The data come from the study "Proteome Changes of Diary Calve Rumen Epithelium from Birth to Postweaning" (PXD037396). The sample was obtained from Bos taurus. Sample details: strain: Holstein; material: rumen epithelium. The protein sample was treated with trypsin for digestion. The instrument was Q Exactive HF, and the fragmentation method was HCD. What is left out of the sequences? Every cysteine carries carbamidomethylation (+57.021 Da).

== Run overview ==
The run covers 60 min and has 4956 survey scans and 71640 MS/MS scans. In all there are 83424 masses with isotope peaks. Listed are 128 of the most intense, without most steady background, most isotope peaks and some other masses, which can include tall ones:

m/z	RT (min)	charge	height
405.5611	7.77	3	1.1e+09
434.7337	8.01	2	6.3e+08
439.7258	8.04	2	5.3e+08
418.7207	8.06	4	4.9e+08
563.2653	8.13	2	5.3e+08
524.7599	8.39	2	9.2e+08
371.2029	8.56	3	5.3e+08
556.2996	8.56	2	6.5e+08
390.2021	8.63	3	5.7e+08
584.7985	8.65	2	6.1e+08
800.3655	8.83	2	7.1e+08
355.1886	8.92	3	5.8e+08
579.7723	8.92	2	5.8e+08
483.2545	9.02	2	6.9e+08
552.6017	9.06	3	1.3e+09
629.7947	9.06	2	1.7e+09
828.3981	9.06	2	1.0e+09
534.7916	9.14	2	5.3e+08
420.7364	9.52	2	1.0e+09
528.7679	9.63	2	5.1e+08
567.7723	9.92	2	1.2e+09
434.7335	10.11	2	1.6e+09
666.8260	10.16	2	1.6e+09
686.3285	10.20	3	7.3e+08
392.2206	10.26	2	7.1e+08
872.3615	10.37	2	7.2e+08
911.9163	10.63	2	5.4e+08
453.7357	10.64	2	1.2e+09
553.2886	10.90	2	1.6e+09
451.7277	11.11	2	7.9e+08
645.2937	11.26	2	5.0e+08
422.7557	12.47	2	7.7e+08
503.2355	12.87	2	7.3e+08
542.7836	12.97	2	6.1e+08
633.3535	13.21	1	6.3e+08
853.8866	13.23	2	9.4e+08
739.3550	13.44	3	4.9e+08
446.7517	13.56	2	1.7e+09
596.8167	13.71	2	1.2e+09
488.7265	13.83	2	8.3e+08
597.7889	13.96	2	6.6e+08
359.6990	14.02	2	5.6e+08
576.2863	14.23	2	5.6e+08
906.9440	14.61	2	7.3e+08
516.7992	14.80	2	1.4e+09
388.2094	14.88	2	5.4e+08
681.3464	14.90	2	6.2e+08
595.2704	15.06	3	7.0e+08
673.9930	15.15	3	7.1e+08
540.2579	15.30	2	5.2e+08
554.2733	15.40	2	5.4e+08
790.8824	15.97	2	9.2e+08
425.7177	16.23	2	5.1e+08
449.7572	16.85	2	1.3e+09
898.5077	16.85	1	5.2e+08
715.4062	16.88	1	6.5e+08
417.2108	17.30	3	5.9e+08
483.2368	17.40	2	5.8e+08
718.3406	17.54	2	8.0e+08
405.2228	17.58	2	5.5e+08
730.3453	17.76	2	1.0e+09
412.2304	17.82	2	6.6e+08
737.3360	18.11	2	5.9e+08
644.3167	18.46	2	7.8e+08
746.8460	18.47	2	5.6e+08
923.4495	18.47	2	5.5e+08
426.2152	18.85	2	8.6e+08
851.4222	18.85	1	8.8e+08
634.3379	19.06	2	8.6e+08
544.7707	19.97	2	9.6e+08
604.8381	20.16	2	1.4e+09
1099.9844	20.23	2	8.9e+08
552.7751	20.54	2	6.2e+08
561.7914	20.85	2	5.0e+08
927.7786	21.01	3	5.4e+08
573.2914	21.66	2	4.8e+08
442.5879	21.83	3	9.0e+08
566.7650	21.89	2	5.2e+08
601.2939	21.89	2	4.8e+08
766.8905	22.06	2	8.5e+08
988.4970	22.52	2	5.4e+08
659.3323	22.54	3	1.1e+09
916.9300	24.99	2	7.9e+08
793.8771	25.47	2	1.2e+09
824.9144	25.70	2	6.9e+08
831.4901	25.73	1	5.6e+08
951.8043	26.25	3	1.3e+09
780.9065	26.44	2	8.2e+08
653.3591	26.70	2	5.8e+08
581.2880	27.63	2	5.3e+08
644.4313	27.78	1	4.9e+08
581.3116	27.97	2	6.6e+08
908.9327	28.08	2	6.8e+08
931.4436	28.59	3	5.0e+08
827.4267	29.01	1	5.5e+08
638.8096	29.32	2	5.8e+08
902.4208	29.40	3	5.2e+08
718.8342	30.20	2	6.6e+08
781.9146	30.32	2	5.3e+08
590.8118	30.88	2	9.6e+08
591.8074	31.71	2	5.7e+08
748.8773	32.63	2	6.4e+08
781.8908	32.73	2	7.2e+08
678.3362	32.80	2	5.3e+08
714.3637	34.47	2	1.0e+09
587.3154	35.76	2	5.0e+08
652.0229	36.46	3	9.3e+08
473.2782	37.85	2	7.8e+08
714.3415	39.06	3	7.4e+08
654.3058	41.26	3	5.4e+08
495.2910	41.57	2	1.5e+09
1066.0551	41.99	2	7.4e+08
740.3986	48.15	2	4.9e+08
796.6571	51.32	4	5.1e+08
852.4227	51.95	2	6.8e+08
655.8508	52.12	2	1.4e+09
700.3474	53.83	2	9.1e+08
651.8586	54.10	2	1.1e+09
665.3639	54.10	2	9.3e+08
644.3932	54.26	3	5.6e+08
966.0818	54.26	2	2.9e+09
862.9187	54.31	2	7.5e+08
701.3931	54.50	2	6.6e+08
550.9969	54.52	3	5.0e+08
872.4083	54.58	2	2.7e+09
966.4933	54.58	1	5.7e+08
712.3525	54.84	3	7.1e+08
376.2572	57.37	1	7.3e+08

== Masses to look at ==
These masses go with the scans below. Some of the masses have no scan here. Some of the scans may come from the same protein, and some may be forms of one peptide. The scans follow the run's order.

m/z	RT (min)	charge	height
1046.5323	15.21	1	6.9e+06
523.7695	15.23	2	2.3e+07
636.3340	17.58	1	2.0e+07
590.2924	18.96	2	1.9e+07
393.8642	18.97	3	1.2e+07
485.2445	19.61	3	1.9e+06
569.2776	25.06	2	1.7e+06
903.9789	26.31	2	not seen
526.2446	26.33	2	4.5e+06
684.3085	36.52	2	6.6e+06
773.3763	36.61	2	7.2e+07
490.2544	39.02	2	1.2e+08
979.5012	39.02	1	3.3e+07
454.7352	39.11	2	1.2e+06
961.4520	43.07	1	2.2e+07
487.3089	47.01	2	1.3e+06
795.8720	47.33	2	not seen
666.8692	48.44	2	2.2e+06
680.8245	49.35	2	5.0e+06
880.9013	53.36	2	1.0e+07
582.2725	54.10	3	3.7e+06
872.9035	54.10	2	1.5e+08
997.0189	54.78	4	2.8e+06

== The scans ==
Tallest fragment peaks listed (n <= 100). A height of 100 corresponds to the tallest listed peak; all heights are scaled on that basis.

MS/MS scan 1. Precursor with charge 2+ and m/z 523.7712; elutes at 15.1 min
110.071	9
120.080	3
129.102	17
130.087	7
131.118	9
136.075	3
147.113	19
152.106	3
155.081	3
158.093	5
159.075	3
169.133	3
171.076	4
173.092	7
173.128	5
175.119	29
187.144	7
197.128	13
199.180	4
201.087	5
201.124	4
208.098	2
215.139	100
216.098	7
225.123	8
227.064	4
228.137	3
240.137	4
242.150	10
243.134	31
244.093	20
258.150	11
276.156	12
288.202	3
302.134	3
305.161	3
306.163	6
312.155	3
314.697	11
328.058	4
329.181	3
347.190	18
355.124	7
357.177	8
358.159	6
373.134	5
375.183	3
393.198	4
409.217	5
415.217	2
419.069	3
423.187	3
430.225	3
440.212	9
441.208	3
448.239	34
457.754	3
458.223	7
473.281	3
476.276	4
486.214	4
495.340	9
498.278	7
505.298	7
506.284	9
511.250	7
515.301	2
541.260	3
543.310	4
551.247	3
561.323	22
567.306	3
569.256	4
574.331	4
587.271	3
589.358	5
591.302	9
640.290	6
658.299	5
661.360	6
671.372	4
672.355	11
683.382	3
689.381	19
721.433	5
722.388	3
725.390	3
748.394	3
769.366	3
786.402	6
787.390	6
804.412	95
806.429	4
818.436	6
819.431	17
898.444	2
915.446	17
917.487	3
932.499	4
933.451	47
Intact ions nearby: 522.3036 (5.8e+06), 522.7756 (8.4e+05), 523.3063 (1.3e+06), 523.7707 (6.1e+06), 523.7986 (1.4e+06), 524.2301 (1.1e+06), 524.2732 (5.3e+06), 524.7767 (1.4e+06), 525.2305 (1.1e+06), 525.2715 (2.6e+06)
Annotation:
y1-H2O+	129.102
y1-NH3+	130.087
y1+	147.113
int. TA-H2O	155.081
int. TA	173.092
int. AE	201.087
a2+	215.139
int. DQ-CO	216.098
b2-H2O+	225.123
int. QL	242.150
b2+	243.134
int. DQ	244.093
y2-H2O+	258.150
y2+	276.156
int. TAE	302.134
y3-H2O+	329.181
y3+	347.190
int. EDQ-H2O	355.124
int. DQL	357.177
b3+	358.159
int. EDQ	373.134
int. LTAE	415.217
y4-H2O+	430.225
y4+	448.239
y8-H2O++	458.223
b4+	486.214
y5-H2O+	543.310
y5+	561.323
y6-H2O+	671.372
y6-NH3+	672.355
y6+	689.381
y7-H2O+	786.402
y7-NH3+	787.390
y7+	804.412
y8-H2O+	915.446
y8+	933.451
Hits:
  LEDQLTAEK (0.99)
Source protein: Serpin domain-containing protein (LOC519132, E1B8B5)

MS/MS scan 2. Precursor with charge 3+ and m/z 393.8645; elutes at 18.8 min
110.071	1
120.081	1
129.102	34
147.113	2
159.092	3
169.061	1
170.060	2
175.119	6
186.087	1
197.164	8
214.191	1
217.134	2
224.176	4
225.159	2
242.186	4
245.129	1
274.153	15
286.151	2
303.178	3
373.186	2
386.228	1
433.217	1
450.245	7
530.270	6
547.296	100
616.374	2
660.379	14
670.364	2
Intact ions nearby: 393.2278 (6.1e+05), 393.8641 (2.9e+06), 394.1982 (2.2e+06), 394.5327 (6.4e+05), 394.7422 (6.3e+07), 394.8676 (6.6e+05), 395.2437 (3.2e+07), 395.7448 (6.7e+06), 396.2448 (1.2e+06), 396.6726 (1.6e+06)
Annotation:
F immonium	120.081
y1-H2O+	129.102
y1+	147.113
W immonium	159.092
b2-NH3+	169.061
b2+	186.087
Hits:
  GQWQEEFKK (0.90)
Source protein: Serpin domain-containing protein (LOC519132, E1B8B5)

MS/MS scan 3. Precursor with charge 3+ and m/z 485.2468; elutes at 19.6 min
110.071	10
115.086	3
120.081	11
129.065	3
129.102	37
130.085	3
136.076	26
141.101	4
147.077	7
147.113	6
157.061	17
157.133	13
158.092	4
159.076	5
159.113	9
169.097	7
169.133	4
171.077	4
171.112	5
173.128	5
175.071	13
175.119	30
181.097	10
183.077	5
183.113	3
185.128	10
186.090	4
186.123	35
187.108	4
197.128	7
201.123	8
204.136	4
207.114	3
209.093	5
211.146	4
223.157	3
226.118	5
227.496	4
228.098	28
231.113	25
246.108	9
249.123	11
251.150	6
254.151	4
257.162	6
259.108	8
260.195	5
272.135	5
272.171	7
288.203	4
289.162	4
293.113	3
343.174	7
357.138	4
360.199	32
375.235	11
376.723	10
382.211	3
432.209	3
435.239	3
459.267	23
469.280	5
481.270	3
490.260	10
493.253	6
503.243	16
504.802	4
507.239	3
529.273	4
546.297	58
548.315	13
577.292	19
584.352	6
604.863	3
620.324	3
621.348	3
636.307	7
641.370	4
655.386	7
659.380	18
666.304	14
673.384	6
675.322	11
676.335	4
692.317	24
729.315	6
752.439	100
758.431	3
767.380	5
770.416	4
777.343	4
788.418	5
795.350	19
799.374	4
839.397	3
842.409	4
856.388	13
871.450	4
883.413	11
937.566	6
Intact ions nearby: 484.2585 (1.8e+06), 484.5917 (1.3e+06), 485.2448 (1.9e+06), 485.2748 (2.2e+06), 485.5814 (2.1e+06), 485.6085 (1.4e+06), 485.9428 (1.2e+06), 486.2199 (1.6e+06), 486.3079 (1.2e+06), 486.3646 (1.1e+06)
Annotation:
Y immonium	136.076
y1-NH3+	158.092
y1+	175.119
y2-NH3+	272.135
y2+	289.162
y3-NH3+	343.174
y3+	360.199
b4+	432.209
y4+	459.267
b5+	503.243
y5-NH3+	529.273
y5+	546.297
y6-H2O+	641.370
y6+	659.380
b6+	666.304
y7-H2O+	770.416
b7-H2O+	777.343
y7+	788.418
b7+	795.350
Hits:
  KSTDAYELSVANR (0.99)
Source protein: Serpin domain-containing protein (LOC519132, E1B8B5)
Looks chimeric with: SSALSAGKPAVNVPR, charge 3, m/z 485.28; its peaks: b2+ 175.071, b3+ 246.108, y2+ 272.171, y5+ 584.352, y6+ 655.386, y7+ 752.439

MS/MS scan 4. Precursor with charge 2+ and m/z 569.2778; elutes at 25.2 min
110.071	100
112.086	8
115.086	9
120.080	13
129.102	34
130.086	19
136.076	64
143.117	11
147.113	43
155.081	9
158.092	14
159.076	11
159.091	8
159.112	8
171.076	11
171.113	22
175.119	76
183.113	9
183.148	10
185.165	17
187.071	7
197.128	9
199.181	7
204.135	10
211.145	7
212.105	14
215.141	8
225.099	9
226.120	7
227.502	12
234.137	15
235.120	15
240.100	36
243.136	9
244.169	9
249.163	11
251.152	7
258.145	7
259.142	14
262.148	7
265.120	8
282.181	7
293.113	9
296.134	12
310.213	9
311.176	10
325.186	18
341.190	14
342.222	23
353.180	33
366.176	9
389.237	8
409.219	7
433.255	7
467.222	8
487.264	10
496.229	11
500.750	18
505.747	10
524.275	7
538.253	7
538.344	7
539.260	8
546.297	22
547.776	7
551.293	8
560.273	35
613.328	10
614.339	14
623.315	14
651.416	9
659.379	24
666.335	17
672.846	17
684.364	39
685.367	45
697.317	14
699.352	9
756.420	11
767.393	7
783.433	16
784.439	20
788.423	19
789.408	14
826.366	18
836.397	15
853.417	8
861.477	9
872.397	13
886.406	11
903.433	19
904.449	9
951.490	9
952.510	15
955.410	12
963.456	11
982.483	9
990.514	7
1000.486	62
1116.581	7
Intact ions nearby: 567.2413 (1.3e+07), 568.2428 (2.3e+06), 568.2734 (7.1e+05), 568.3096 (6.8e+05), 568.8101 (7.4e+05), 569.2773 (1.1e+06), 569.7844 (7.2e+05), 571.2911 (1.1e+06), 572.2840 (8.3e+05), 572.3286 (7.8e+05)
Against scan 3, the neutral mass is about 316.18 Da lighter. Shared peaks include that scan's y1+, y5+, y6+ and y7+. Moved by the same mass: scan 3's b5+ to 187.071 (b2+ here).
Annotation:
R-NH3 immonium	112.086
Y immonium	136.076
y1-NH3+	158.092
a2+	159.076
y1+	175.119
b2+	187.071
y5+	546.297
prec-H2O++	560.273
y6+	659.379
y7+	788.423
y8+	951.490
b9+	963.456
Hits:
  DAYELSVANR (0.65)
  other (0.35)
Source protein: Serpin domain-containing protein (LOC519132, E1B8B5), if the peptide is right

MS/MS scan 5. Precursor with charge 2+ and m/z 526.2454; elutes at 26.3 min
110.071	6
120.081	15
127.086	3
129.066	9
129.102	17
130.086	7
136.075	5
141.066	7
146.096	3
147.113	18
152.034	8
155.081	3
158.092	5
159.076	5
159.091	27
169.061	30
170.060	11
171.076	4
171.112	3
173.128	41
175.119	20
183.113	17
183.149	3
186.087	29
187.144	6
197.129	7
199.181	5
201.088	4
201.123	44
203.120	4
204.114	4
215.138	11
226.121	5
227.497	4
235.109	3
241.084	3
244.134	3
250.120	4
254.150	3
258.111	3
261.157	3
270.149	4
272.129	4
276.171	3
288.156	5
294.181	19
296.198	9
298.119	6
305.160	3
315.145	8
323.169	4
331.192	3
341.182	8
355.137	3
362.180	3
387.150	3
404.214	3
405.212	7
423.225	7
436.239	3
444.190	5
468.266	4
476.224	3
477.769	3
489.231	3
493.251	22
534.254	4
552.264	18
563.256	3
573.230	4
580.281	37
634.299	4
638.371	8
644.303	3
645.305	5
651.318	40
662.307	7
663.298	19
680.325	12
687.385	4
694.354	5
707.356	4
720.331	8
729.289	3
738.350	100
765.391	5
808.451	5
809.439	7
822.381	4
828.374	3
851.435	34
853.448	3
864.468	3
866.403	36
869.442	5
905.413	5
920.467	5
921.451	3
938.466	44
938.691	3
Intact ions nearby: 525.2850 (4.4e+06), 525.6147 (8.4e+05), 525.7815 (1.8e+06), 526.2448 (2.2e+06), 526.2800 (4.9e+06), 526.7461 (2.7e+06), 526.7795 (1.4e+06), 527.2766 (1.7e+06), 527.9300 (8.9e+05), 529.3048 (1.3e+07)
Annotation:
F immonium	120.081
y1-H2O+	129.102
y1-NH3+	130.086
y1+	147.113
a2+	158.092
W immonium	159.091
b2-NH3+	169.061
b2+	186.087
y2-H2O+	276.171
y2+	294.181
b3-NH3+	355.137
int. QEE	387.150
y3-H2O+	405.212
y3+	423.225
int. WQE	444.190
y4-H2O+	534.254
y4+	552.264
int. WQEE	573.230
y5-NH3+	663.298
y5+	680.325
y6+	866.403
Hits:
  GQWQEEFK (0.99)
Source protein: Serpin domain-containing protein (LOC519132, E1B8B5)

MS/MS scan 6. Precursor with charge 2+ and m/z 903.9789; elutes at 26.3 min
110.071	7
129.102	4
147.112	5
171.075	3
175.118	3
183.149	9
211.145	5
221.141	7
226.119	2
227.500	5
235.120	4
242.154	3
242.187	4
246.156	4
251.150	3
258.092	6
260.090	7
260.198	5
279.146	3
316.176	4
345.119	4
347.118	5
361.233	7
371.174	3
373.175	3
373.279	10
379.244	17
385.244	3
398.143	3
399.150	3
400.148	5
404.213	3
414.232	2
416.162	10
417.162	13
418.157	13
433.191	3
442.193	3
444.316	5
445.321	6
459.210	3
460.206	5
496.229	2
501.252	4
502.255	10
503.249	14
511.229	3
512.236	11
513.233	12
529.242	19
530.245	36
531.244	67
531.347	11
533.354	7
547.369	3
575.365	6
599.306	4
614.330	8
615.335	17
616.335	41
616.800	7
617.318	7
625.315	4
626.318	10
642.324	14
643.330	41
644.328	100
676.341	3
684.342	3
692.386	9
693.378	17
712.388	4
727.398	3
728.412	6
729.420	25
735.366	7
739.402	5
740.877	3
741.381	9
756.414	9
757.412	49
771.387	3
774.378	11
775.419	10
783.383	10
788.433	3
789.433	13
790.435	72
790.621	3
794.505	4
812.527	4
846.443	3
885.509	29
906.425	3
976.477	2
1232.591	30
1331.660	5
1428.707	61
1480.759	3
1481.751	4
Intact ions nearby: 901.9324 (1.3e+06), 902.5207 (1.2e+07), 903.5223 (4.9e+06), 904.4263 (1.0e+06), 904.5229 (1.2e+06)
Annotation:
H immonium	110.071
y1+	175.118
b2+	242.187
y2+	246.156
b3-H2O+	361.233
b3+	379.244
a5+	547.369
b5+	575.365
y5-H2O+	599.306
y10++	616.800
y5+	617.318
y13-H2O++	774.378
y13++	783.383
y10+	1232.591
y11+	1331.660
y12+	1428.707
Hits:
  KIHPVPFNQEELEAR (0.99)
Source protein: UDP-glucuronosyltransferase (UGT1A6, O18736)

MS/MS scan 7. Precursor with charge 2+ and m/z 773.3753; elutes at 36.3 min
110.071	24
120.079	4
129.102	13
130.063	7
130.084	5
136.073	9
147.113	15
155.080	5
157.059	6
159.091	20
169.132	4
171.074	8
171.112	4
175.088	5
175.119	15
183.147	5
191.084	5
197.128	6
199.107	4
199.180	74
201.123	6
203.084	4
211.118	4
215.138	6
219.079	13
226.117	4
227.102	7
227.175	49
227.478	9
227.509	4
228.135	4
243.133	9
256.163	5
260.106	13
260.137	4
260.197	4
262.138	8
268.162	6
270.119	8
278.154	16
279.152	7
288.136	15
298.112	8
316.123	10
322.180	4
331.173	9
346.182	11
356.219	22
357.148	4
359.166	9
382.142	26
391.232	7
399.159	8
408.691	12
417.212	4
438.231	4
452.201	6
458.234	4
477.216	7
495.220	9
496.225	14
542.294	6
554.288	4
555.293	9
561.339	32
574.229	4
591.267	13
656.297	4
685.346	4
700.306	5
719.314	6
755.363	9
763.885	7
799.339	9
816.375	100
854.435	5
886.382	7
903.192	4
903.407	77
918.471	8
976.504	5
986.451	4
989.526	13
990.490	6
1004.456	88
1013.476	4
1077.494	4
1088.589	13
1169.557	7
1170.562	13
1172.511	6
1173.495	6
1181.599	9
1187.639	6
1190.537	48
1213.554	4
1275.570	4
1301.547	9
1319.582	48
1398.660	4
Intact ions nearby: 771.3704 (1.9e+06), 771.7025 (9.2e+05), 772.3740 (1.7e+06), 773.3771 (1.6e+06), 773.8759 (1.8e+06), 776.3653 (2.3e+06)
Annotation:
W immonium	159.091
y1+	175.119
a2+	199.180
int. IE-CO	215.138
int. PQ	226.117
b2+	227.175
int. IE	243.133
int. WT-CO	260.137
int. WT	288.136
y3+	346.182
b3+	356.219
y7++	408.691
y8++	452.201
y4+	477.216
b4+	542.294
y5-NH3+	574.229
y5+	591.267
y6+	719.314
y7-NH3+	799.339
y7+	816.375
y8-NH3+	886.382
y8+	903.407
y9-H2O+	986.451
y9+	1004.456
y10-H2O+	1172.511
y10-NH3+	1173.495
y10+	1190.537
y11-H2O+	1301.547
y11+	1319.582
Hits:
  LIEWTSPQNMGNR (0.99)
Source protein: a variant or close relative of Serpin domain-containing protein (LOC519132, E1B8B5)

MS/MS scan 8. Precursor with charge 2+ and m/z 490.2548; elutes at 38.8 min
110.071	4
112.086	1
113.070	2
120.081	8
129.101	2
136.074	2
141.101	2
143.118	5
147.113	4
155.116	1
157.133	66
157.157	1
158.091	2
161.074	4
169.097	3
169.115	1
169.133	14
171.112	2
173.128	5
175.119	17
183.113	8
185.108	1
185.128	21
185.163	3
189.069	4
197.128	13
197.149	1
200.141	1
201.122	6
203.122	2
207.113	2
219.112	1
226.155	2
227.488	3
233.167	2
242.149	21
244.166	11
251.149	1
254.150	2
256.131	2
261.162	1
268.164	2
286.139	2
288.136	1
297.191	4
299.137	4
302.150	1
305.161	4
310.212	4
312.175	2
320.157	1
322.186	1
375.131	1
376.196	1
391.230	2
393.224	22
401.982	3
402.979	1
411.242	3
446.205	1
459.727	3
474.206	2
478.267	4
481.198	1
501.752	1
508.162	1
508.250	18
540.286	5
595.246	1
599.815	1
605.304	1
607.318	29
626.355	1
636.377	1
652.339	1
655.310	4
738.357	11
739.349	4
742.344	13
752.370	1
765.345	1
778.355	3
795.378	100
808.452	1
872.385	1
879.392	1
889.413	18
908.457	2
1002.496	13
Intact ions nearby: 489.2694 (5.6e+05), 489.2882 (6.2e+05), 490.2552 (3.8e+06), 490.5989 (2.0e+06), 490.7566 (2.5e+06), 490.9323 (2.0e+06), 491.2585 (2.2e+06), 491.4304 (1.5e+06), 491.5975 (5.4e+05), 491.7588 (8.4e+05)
Annotation:
R-NH3 immonium	112.086
F immonium	120.081
int. LG-CO	143.118
a2+	157.133
y1-NH3+	158.091
int. GM-CO	161.074
int. LG	171.112
y1+	175.119
b2+	185.128
int. GM	189.069
int. AF	219.112
b3+	242.149
int. VDA	286.139
int. GMV	288.136
int. LGM	302.150
y2-NH3+	305.161
y2+	322.186
y3-NH3+	376.196
y3+	393.224
y4+	508.250
y5+	607.318
y6+	738.357
y7-NH3+	778.355
y7+	795.378
y8+	908.457
Hits:
  ALGMVDAFR (0.99)
Source protein: Serpin domain-containing protein (LOC519132, E1B8B5)
Looks chimeric with: LSAPVIFSDEVHR, charge 3, m/z 490.60; its peaks: b2+ 201.122, y2+ 312.175, y3+ 411.242, y4+ 540.286, y5+ 655.310, y6+ 742.344, y7+ 889.413, y8+ 1002.496

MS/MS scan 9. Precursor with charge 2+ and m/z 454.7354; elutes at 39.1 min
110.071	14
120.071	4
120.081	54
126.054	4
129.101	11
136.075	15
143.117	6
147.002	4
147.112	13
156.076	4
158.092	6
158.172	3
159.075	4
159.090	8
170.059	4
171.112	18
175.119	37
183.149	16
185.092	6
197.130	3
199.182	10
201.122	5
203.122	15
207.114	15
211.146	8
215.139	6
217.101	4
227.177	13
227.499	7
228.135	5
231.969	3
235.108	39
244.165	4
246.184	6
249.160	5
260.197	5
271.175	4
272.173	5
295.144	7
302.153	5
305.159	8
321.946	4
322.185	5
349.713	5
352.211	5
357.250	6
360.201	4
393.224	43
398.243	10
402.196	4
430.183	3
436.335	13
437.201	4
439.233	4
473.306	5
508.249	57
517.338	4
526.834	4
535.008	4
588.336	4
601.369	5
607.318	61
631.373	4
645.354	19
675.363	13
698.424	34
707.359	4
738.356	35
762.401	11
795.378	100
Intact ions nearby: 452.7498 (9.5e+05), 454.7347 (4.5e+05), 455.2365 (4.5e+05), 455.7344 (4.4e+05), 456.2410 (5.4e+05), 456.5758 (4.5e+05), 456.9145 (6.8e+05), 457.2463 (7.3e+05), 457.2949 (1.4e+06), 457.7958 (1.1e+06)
Against scan 8, this peptide measures about 71.04 Da lighter. Recurring here: scan 8's y1+, y2+, y3+, y4+, y5+, y6+ and y7+. Shifted by that mass: that scan's b3+ to 171.112 (b2+ here).
Annotation:
F immonium	120.081
a2+	143.117
y1-NH3+	158.092
b2+	171.112
y1+	175.119
b3+	302.153
y2-NH3+	305.159
y2+	322.185
y3+	393.224
y4+	508.249
y5+	607.318
y6+	738.356
y7+	795.378
Hits:
  LGMVDAFR (0.99)
Source protein: Serpin domain-containing protein (LOC519132, E1B8B5)

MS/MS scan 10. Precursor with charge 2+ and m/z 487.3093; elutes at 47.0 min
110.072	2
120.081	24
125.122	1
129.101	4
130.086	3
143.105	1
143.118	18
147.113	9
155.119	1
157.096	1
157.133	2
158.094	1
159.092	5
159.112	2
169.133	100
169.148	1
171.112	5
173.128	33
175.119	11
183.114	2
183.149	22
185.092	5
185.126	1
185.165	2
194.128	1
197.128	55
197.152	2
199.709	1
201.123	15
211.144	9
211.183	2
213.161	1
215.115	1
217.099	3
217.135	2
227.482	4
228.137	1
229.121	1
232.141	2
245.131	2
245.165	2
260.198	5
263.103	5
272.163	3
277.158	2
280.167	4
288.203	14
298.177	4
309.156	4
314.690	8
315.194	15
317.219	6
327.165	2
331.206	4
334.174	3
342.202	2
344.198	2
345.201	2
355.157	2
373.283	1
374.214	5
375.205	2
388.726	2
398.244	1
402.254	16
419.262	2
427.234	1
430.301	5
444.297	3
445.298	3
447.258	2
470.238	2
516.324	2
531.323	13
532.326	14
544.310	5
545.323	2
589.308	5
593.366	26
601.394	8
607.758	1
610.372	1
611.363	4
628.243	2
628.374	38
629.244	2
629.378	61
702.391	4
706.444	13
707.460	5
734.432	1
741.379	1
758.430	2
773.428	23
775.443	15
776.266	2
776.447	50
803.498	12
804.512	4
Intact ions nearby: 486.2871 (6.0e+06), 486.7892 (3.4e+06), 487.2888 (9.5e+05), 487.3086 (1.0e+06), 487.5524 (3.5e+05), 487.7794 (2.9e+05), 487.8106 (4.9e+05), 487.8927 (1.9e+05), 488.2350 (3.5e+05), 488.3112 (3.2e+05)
Annotation:
y1-H2O+	129.101
y1-NH3+	130.086
a2+	143.118
y1+	147.113
b2+	171.112
y2+	260.198
y3+	317.219
y7++	402.254
y4+	430.301
b5+	544.310
y5+	593.366
y6+	706.444
y7+	803.498
Hits:
  GIPIYLGIK (0.99)
Source protein: Interleukin-1 (IL36G, F1MYY4)

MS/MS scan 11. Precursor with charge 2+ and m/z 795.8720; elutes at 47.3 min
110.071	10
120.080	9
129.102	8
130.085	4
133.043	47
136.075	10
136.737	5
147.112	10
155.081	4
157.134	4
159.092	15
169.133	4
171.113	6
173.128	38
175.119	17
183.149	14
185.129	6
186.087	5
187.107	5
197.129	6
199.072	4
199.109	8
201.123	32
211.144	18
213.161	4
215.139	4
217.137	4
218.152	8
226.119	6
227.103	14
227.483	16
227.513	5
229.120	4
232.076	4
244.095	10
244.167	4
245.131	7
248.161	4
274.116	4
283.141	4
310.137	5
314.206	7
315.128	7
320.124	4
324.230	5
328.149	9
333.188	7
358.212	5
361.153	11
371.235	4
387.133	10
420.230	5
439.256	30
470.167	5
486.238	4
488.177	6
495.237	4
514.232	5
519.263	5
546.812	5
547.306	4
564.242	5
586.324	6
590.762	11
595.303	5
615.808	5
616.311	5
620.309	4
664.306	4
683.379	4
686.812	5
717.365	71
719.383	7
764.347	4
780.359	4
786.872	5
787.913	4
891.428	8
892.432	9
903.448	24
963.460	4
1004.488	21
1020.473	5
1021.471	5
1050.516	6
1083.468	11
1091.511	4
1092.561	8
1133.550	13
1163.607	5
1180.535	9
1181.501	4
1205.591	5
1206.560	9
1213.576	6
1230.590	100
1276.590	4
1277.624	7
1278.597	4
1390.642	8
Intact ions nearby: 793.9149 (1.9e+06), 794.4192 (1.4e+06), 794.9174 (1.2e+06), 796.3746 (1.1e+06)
Annotation:
C(cam) immonium	133.043
W immonium	159.092
int. PT-CO	171.113
a2+	173.128
y1+	175.119
int. PT	199.109
b2+	201.123
int. PE	227.103
int. PET-H2O	310.137
int. PET	328.149
y3+	333.188
b3+	361.153
int. CPE	387.133
int. TWPT	486.238
int. PETW	514.232
y4+	519.263
y10++	615.808
y10++ isotope	616.311
y5+	620.309
y11-H2O++	686.812
y6+	717.365
prec-H2O++	786.872
y7+	903.448
y8+	1004.488
y9+	1133.550
y10-NH3+	1213.576
y10+	1230.590
y11+	1390.642
Hits:
  SLCPETWPTWTGR (0.99)
Source protein: Unconventional myosin-Ic (MYO1C, Q27966)

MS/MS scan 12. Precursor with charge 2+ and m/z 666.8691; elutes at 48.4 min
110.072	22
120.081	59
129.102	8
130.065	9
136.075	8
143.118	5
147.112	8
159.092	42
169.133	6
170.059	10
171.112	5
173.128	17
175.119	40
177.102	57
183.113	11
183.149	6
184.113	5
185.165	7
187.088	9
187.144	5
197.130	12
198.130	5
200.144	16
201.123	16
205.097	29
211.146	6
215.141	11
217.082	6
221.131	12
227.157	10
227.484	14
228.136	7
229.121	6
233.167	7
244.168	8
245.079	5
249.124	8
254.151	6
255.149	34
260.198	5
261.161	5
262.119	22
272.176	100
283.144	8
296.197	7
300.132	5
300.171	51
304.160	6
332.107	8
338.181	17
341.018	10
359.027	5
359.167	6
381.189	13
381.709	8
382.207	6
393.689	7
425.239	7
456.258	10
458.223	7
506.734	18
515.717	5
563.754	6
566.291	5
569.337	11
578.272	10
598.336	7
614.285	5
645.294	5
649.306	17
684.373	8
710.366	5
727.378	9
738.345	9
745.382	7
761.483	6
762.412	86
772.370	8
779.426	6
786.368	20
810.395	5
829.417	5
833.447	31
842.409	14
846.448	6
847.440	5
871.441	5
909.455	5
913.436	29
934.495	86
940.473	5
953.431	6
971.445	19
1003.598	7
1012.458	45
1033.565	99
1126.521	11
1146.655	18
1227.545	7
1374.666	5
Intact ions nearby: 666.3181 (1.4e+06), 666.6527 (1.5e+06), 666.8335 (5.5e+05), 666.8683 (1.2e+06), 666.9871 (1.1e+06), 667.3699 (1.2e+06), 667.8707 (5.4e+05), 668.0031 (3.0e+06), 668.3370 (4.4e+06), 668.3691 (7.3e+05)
Annotation:
Y immonium	136.075
W immonium	159.092
y1+	175.119
a2+	272.176
int. PVV	296.197
b2+	300.171
y2+	338.181
y6++	381.709
int. PVVE	425.239
y4+	566.291
y6-NH3+	745.382
y6+	762.412
y7+	833.447
y8+	934.495
y9+	1033.565
y10+	1146.655
Hits:
  WLVTAPVVEYR (0.99)
Source protein: UDP-glucuronosyltransferase (UGT1A6, O18736)
Looks chimeric with: GFGFITFTNPEHASNAMR, charge 3, m/z 666.32; its peaks: b2+ 205.097, b3+ 262.119, y5+ 578.272, y6+ 649.306, y7+ 786.368, y9+ 1012.458, y11+ 1227.545

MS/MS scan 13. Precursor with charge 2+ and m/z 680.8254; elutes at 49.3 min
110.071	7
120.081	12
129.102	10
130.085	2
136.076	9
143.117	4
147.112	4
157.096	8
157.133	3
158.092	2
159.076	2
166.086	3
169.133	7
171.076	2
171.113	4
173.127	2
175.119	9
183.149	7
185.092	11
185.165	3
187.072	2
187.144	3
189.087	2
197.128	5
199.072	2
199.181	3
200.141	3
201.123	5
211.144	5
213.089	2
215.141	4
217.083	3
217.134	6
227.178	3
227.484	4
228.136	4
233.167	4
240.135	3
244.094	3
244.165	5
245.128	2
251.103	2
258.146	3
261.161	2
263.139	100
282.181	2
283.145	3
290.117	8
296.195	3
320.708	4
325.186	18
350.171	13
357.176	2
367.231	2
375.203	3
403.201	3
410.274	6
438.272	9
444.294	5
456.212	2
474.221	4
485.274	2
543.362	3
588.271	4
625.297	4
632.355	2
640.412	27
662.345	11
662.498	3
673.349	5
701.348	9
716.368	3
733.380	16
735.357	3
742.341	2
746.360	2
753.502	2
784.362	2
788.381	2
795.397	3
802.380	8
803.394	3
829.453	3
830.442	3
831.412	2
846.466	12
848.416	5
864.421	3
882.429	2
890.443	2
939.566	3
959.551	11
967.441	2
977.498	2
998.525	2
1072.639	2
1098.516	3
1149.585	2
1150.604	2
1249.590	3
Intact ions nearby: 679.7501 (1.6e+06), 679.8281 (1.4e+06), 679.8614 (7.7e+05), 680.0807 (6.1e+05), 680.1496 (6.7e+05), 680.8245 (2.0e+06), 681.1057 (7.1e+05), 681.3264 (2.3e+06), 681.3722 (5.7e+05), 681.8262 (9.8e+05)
Annotation:
F immonium	120.081
Y immonium	136.076
y1+	166.086
a2+	189.087
b2-H2O+	199.072
b2+	217.083
y2-H2O+	245.128
y2+	263.139
y3+	350.171
int. ENI	357.176
int. NIF	375.203
b4-H2O+	456.212
b4+	474.221
int. KENI	485.274
b5+	588.271
a6+	673.349
b6+	701.348
b7+	848.416
b9+	1098.516
Hits:
  SEKENIFYSPF (0.99)
Source protein: Serpin domain-containing protein (LOC519132, E1B8B5)

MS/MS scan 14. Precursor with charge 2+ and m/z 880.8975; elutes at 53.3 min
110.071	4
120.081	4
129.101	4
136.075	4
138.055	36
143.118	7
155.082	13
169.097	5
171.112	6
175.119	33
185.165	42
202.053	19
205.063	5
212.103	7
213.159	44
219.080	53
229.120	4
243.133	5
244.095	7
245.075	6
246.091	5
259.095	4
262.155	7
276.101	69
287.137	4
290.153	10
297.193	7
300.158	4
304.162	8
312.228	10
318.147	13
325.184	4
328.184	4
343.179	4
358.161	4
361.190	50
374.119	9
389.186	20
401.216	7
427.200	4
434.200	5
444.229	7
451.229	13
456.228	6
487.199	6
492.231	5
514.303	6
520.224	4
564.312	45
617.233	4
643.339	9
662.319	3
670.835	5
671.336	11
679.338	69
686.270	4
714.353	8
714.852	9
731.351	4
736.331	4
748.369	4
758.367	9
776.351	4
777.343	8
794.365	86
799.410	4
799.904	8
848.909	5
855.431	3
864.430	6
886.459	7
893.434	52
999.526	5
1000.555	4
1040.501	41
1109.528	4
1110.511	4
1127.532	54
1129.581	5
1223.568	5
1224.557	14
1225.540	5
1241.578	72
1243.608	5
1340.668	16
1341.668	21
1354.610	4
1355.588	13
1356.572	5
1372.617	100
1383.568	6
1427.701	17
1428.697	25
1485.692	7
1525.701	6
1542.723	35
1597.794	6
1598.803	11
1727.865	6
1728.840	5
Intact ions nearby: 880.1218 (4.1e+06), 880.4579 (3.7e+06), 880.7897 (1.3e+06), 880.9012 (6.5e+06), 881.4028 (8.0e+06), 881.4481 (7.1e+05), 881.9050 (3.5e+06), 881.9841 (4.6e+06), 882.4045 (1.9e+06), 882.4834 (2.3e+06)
Annotation:
F immonium	120.081
b2-CH4SO+	155.082
y1+	175.119
b3-CH4SO+	212.103
b2+	219.080
b3+	276.101
y2-NH3+	287.137
y2+	304.162
y3-NH3+	434.200
y3+	451.229
y4+	564.312
y5-NH3+	662.319
y5+	679.338
y6-NH3+	776.351
y9-NH3+	1109.528
y10-NH3+	1223.568
y11-NH3+	1354.610
y12+	1485.692
Hits:
  AM[+15.9949]GNMNSFVNDIFER (0.90)
Source protein: Histone H2B type 1-N (H2BC15, Q32L48)
Looks chimeric with: LVVLDEELEGISPDELKDELPER, charge 3, m/z 879.79; its peaks: b2+ 213.159, b3+ 312.228, y3+ 401.216, y5+ 643.339, y6+ 758.367, y7+ 886.459, y10+ 1243.608, y11+ 1340.668, y12+ 1427.701

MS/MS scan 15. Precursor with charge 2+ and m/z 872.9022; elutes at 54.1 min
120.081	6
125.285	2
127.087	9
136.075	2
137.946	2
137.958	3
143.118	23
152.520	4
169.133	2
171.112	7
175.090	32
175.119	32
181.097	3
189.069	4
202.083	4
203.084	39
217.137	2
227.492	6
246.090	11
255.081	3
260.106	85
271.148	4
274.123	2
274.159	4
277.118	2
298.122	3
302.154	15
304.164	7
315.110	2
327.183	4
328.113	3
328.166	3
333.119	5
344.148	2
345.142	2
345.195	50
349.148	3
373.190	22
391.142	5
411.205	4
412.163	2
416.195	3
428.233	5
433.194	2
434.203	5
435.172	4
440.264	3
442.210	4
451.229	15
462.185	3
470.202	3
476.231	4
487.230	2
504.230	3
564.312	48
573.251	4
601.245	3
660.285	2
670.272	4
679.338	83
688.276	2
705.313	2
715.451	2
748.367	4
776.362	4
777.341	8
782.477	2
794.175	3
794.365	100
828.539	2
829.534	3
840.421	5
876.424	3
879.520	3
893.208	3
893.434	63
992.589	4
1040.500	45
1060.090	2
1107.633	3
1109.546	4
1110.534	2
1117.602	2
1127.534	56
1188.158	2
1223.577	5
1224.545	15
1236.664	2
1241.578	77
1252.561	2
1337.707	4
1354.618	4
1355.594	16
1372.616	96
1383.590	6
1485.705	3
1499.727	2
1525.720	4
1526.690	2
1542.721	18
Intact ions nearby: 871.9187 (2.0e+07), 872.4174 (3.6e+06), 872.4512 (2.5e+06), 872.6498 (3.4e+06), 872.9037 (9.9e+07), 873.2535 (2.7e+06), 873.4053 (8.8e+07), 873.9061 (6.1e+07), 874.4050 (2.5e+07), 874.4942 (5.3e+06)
Compared with scan 14, this peptide measures about 15.99 Da lighter. Shared peaks include scan 14's y1+, y2+, y3+, y4+, y5+ and y12+. Moved by the same mass: scan 14's b2+ to 203.084, b3+ to 260.106.
Annotation:
F immonium	120.081
a2+	175.090
y1+	175.119
b2+	203.084
b3+	260.106
y2+	304.164
int. NSF	349.148
y3-NH3+	434.203
y3+	451.229
y4+	564.312
y5+	679.338
y6-NH3+	776.362
y9-NH3+	1109.546
y10-NH3+	1223.577
y11-NH3+	1354.618
y12+	1485.705
y13+	1542.721
Hits:
  AMGNMNSFVNDIFER (0.85)
  other (0.15)
Source protein: Histone H2B type 1-N (H2BC15, Q32L48)

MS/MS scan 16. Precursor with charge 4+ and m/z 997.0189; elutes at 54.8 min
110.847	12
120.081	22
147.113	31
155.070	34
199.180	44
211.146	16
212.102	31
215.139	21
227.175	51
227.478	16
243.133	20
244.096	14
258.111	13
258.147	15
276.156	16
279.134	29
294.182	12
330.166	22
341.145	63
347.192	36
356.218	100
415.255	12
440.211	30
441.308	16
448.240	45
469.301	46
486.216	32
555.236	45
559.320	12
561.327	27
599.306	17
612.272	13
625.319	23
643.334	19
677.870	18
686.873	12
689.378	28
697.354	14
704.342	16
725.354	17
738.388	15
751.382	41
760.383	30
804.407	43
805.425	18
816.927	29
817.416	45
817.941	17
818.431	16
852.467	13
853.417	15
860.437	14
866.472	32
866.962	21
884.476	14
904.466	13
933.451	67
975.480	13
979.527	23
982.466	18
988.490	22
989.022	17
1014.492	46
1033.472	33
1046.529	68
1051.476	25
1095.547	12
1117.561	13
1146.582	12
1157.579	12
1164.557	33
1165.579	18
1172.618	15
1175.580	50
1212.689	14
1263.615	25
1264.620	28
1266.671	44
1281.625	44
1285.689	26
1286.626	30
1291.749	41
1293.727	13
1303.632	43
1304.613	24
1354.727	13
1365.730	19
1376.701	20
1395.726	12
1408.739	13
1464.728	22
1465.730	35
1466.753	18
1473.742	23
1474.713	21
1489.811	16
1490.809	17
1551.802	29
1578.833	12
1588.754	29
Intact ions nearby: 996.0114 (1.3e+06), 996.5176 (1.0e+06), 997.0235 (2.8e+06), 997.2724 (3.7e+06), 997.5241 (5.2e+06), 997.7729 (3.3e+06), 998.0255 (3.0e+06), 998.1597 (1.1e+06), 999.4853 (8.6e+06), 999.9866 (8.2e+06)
Relative to scan 1, the neutral mass is about 2938.52 Da heavier. Recurring here: that scan's y1+, y2+, y3+, y4+, y5+, y6+, y7+ and y8+.
Annotation:
y1+	147.113
a2+	199.180
int. IP	211.146
int. PN	212.102
int. LT	215.139
b2+	227.175
int. LE	243.133
y2-H2O+	258.147
y2+	276.156
y3-NH3+	330.166
int. PNE	341.145
y3+	347.192
b3+	356.218
int. PNEV	440.211
a4+	441.308
y4+	448.240
b4+	469.301
int. LEDQ	486.216
int. PNEVD	555.236
y5+	561.327
b12-H2O++	677.870
b12++	686.873
y6+	689.378
b13-H2O++	751.382
b13++	760.383
y7+	804.407
b14++	816.927
b15++	866.472
y8+	933.451
y18++	1014.492
y9+	1046.529
y10-H2O+	1157.579
b10+	1172.618
y10+	1175.580
b11+	1285.689
y11-NH3+	1286.626
y11+	1303.632
b12-H2O+	1354.727
y13+	1473.742
y14+	1588.754
Hits:
  ILEIPYKGEELSM[+15.9949]LVLLPNEVDGLQELEDQLTAEK (0.99)
Source protein: Serpin domain-containing protein (LOC519132, E1B8B5)

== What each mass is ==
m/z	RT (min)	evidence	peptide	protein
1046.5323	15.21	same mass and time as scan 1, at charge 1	LEDQLTAEK	Serpin domain-containing protein (E1B8B5)
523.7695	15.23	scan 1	LEDQLTAEK	Serpin domain-containing protein (E1B8B5)
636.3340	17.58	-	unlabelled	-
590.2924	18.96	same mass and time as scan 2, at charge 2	GQWQEEFKK	Serpin domain-containing protein (E1B8B5)
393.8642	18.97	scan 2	GQWQEEFKK	Serpin domain-containing protein (E1B8B5)
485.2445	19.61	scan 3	KSTDAYELSVANR	Serpin domain-containing protein (E1B8B5)
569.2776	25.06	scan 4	DAYELSVANR (uncertain)	Serpin domain-containing protein (E1B8B5), if the peptide is right
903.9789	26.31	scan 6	KIHPVPFNQEELEAR	UGT1A6
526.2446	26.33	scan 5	GQWQEEFK	Serpin domain-containing protein (E1B8B5)
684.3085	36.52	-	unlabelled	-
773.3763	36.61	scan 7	LIEWTSPQNMGNR	a variant or close relative of Serpin domain-containing protein (E1B8B5)
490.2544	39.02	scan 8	ALGMVDAFR	Serpin domain-containing protein (E1B8B5)
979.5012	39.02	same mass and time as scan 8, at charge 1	ALGMVDAFR	Serpin domain-containing protein (E1B8B5)
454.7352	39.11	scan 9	LGMVDAFR	Serpin domain-containing protein (E1B8B5)
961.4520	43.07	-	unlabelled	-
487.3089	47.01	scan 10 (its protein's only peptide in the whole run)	GIPIYLGIK	IL36G (rests on one peptide)
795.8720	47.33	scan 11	SLCPETWPTWTGR	MYO1C
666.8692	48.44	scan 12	WLVTAPVVEYR	UGT1A6
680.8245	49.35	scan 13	SEKENIFYSPF	Serpin domain-containing protein (E1B8B5)
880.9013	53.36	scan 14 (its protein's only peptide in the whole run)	AM[+15.9949]GNMNSFVNDIFER	H2BC15 (rests on one peptide)
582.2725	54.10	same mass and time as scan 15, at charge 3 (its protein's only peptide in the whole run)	AMGNMNSFVNDIFER	H2BC15 (rests on one peptide)
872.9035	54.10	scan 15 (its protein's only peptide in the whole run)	AMGNMNSFVNDIFER	H2BC15 (rests on one peptide)
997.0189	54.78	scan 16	ILEIPYKGEELSM[+15.9949]LVLLPNEVDGLQELEDQLTAEK	Serpin domain-containing protein (E1B8B5)

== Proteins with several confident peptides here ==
- Scans 1, 2, 3, 5, 7, 8, 9, 13 and 16: 9 peptides of Serpin domain-containing protein (LOC519132, E1B8B5) or of its close relatives. Scan 4 may belong here too.
- Scans 6 and 12: 2 peptides of UDP-glucuronosyltransferase (UGT1A6, O18736). These scans cover residues 73-87 and 100-110 of its 529 residues.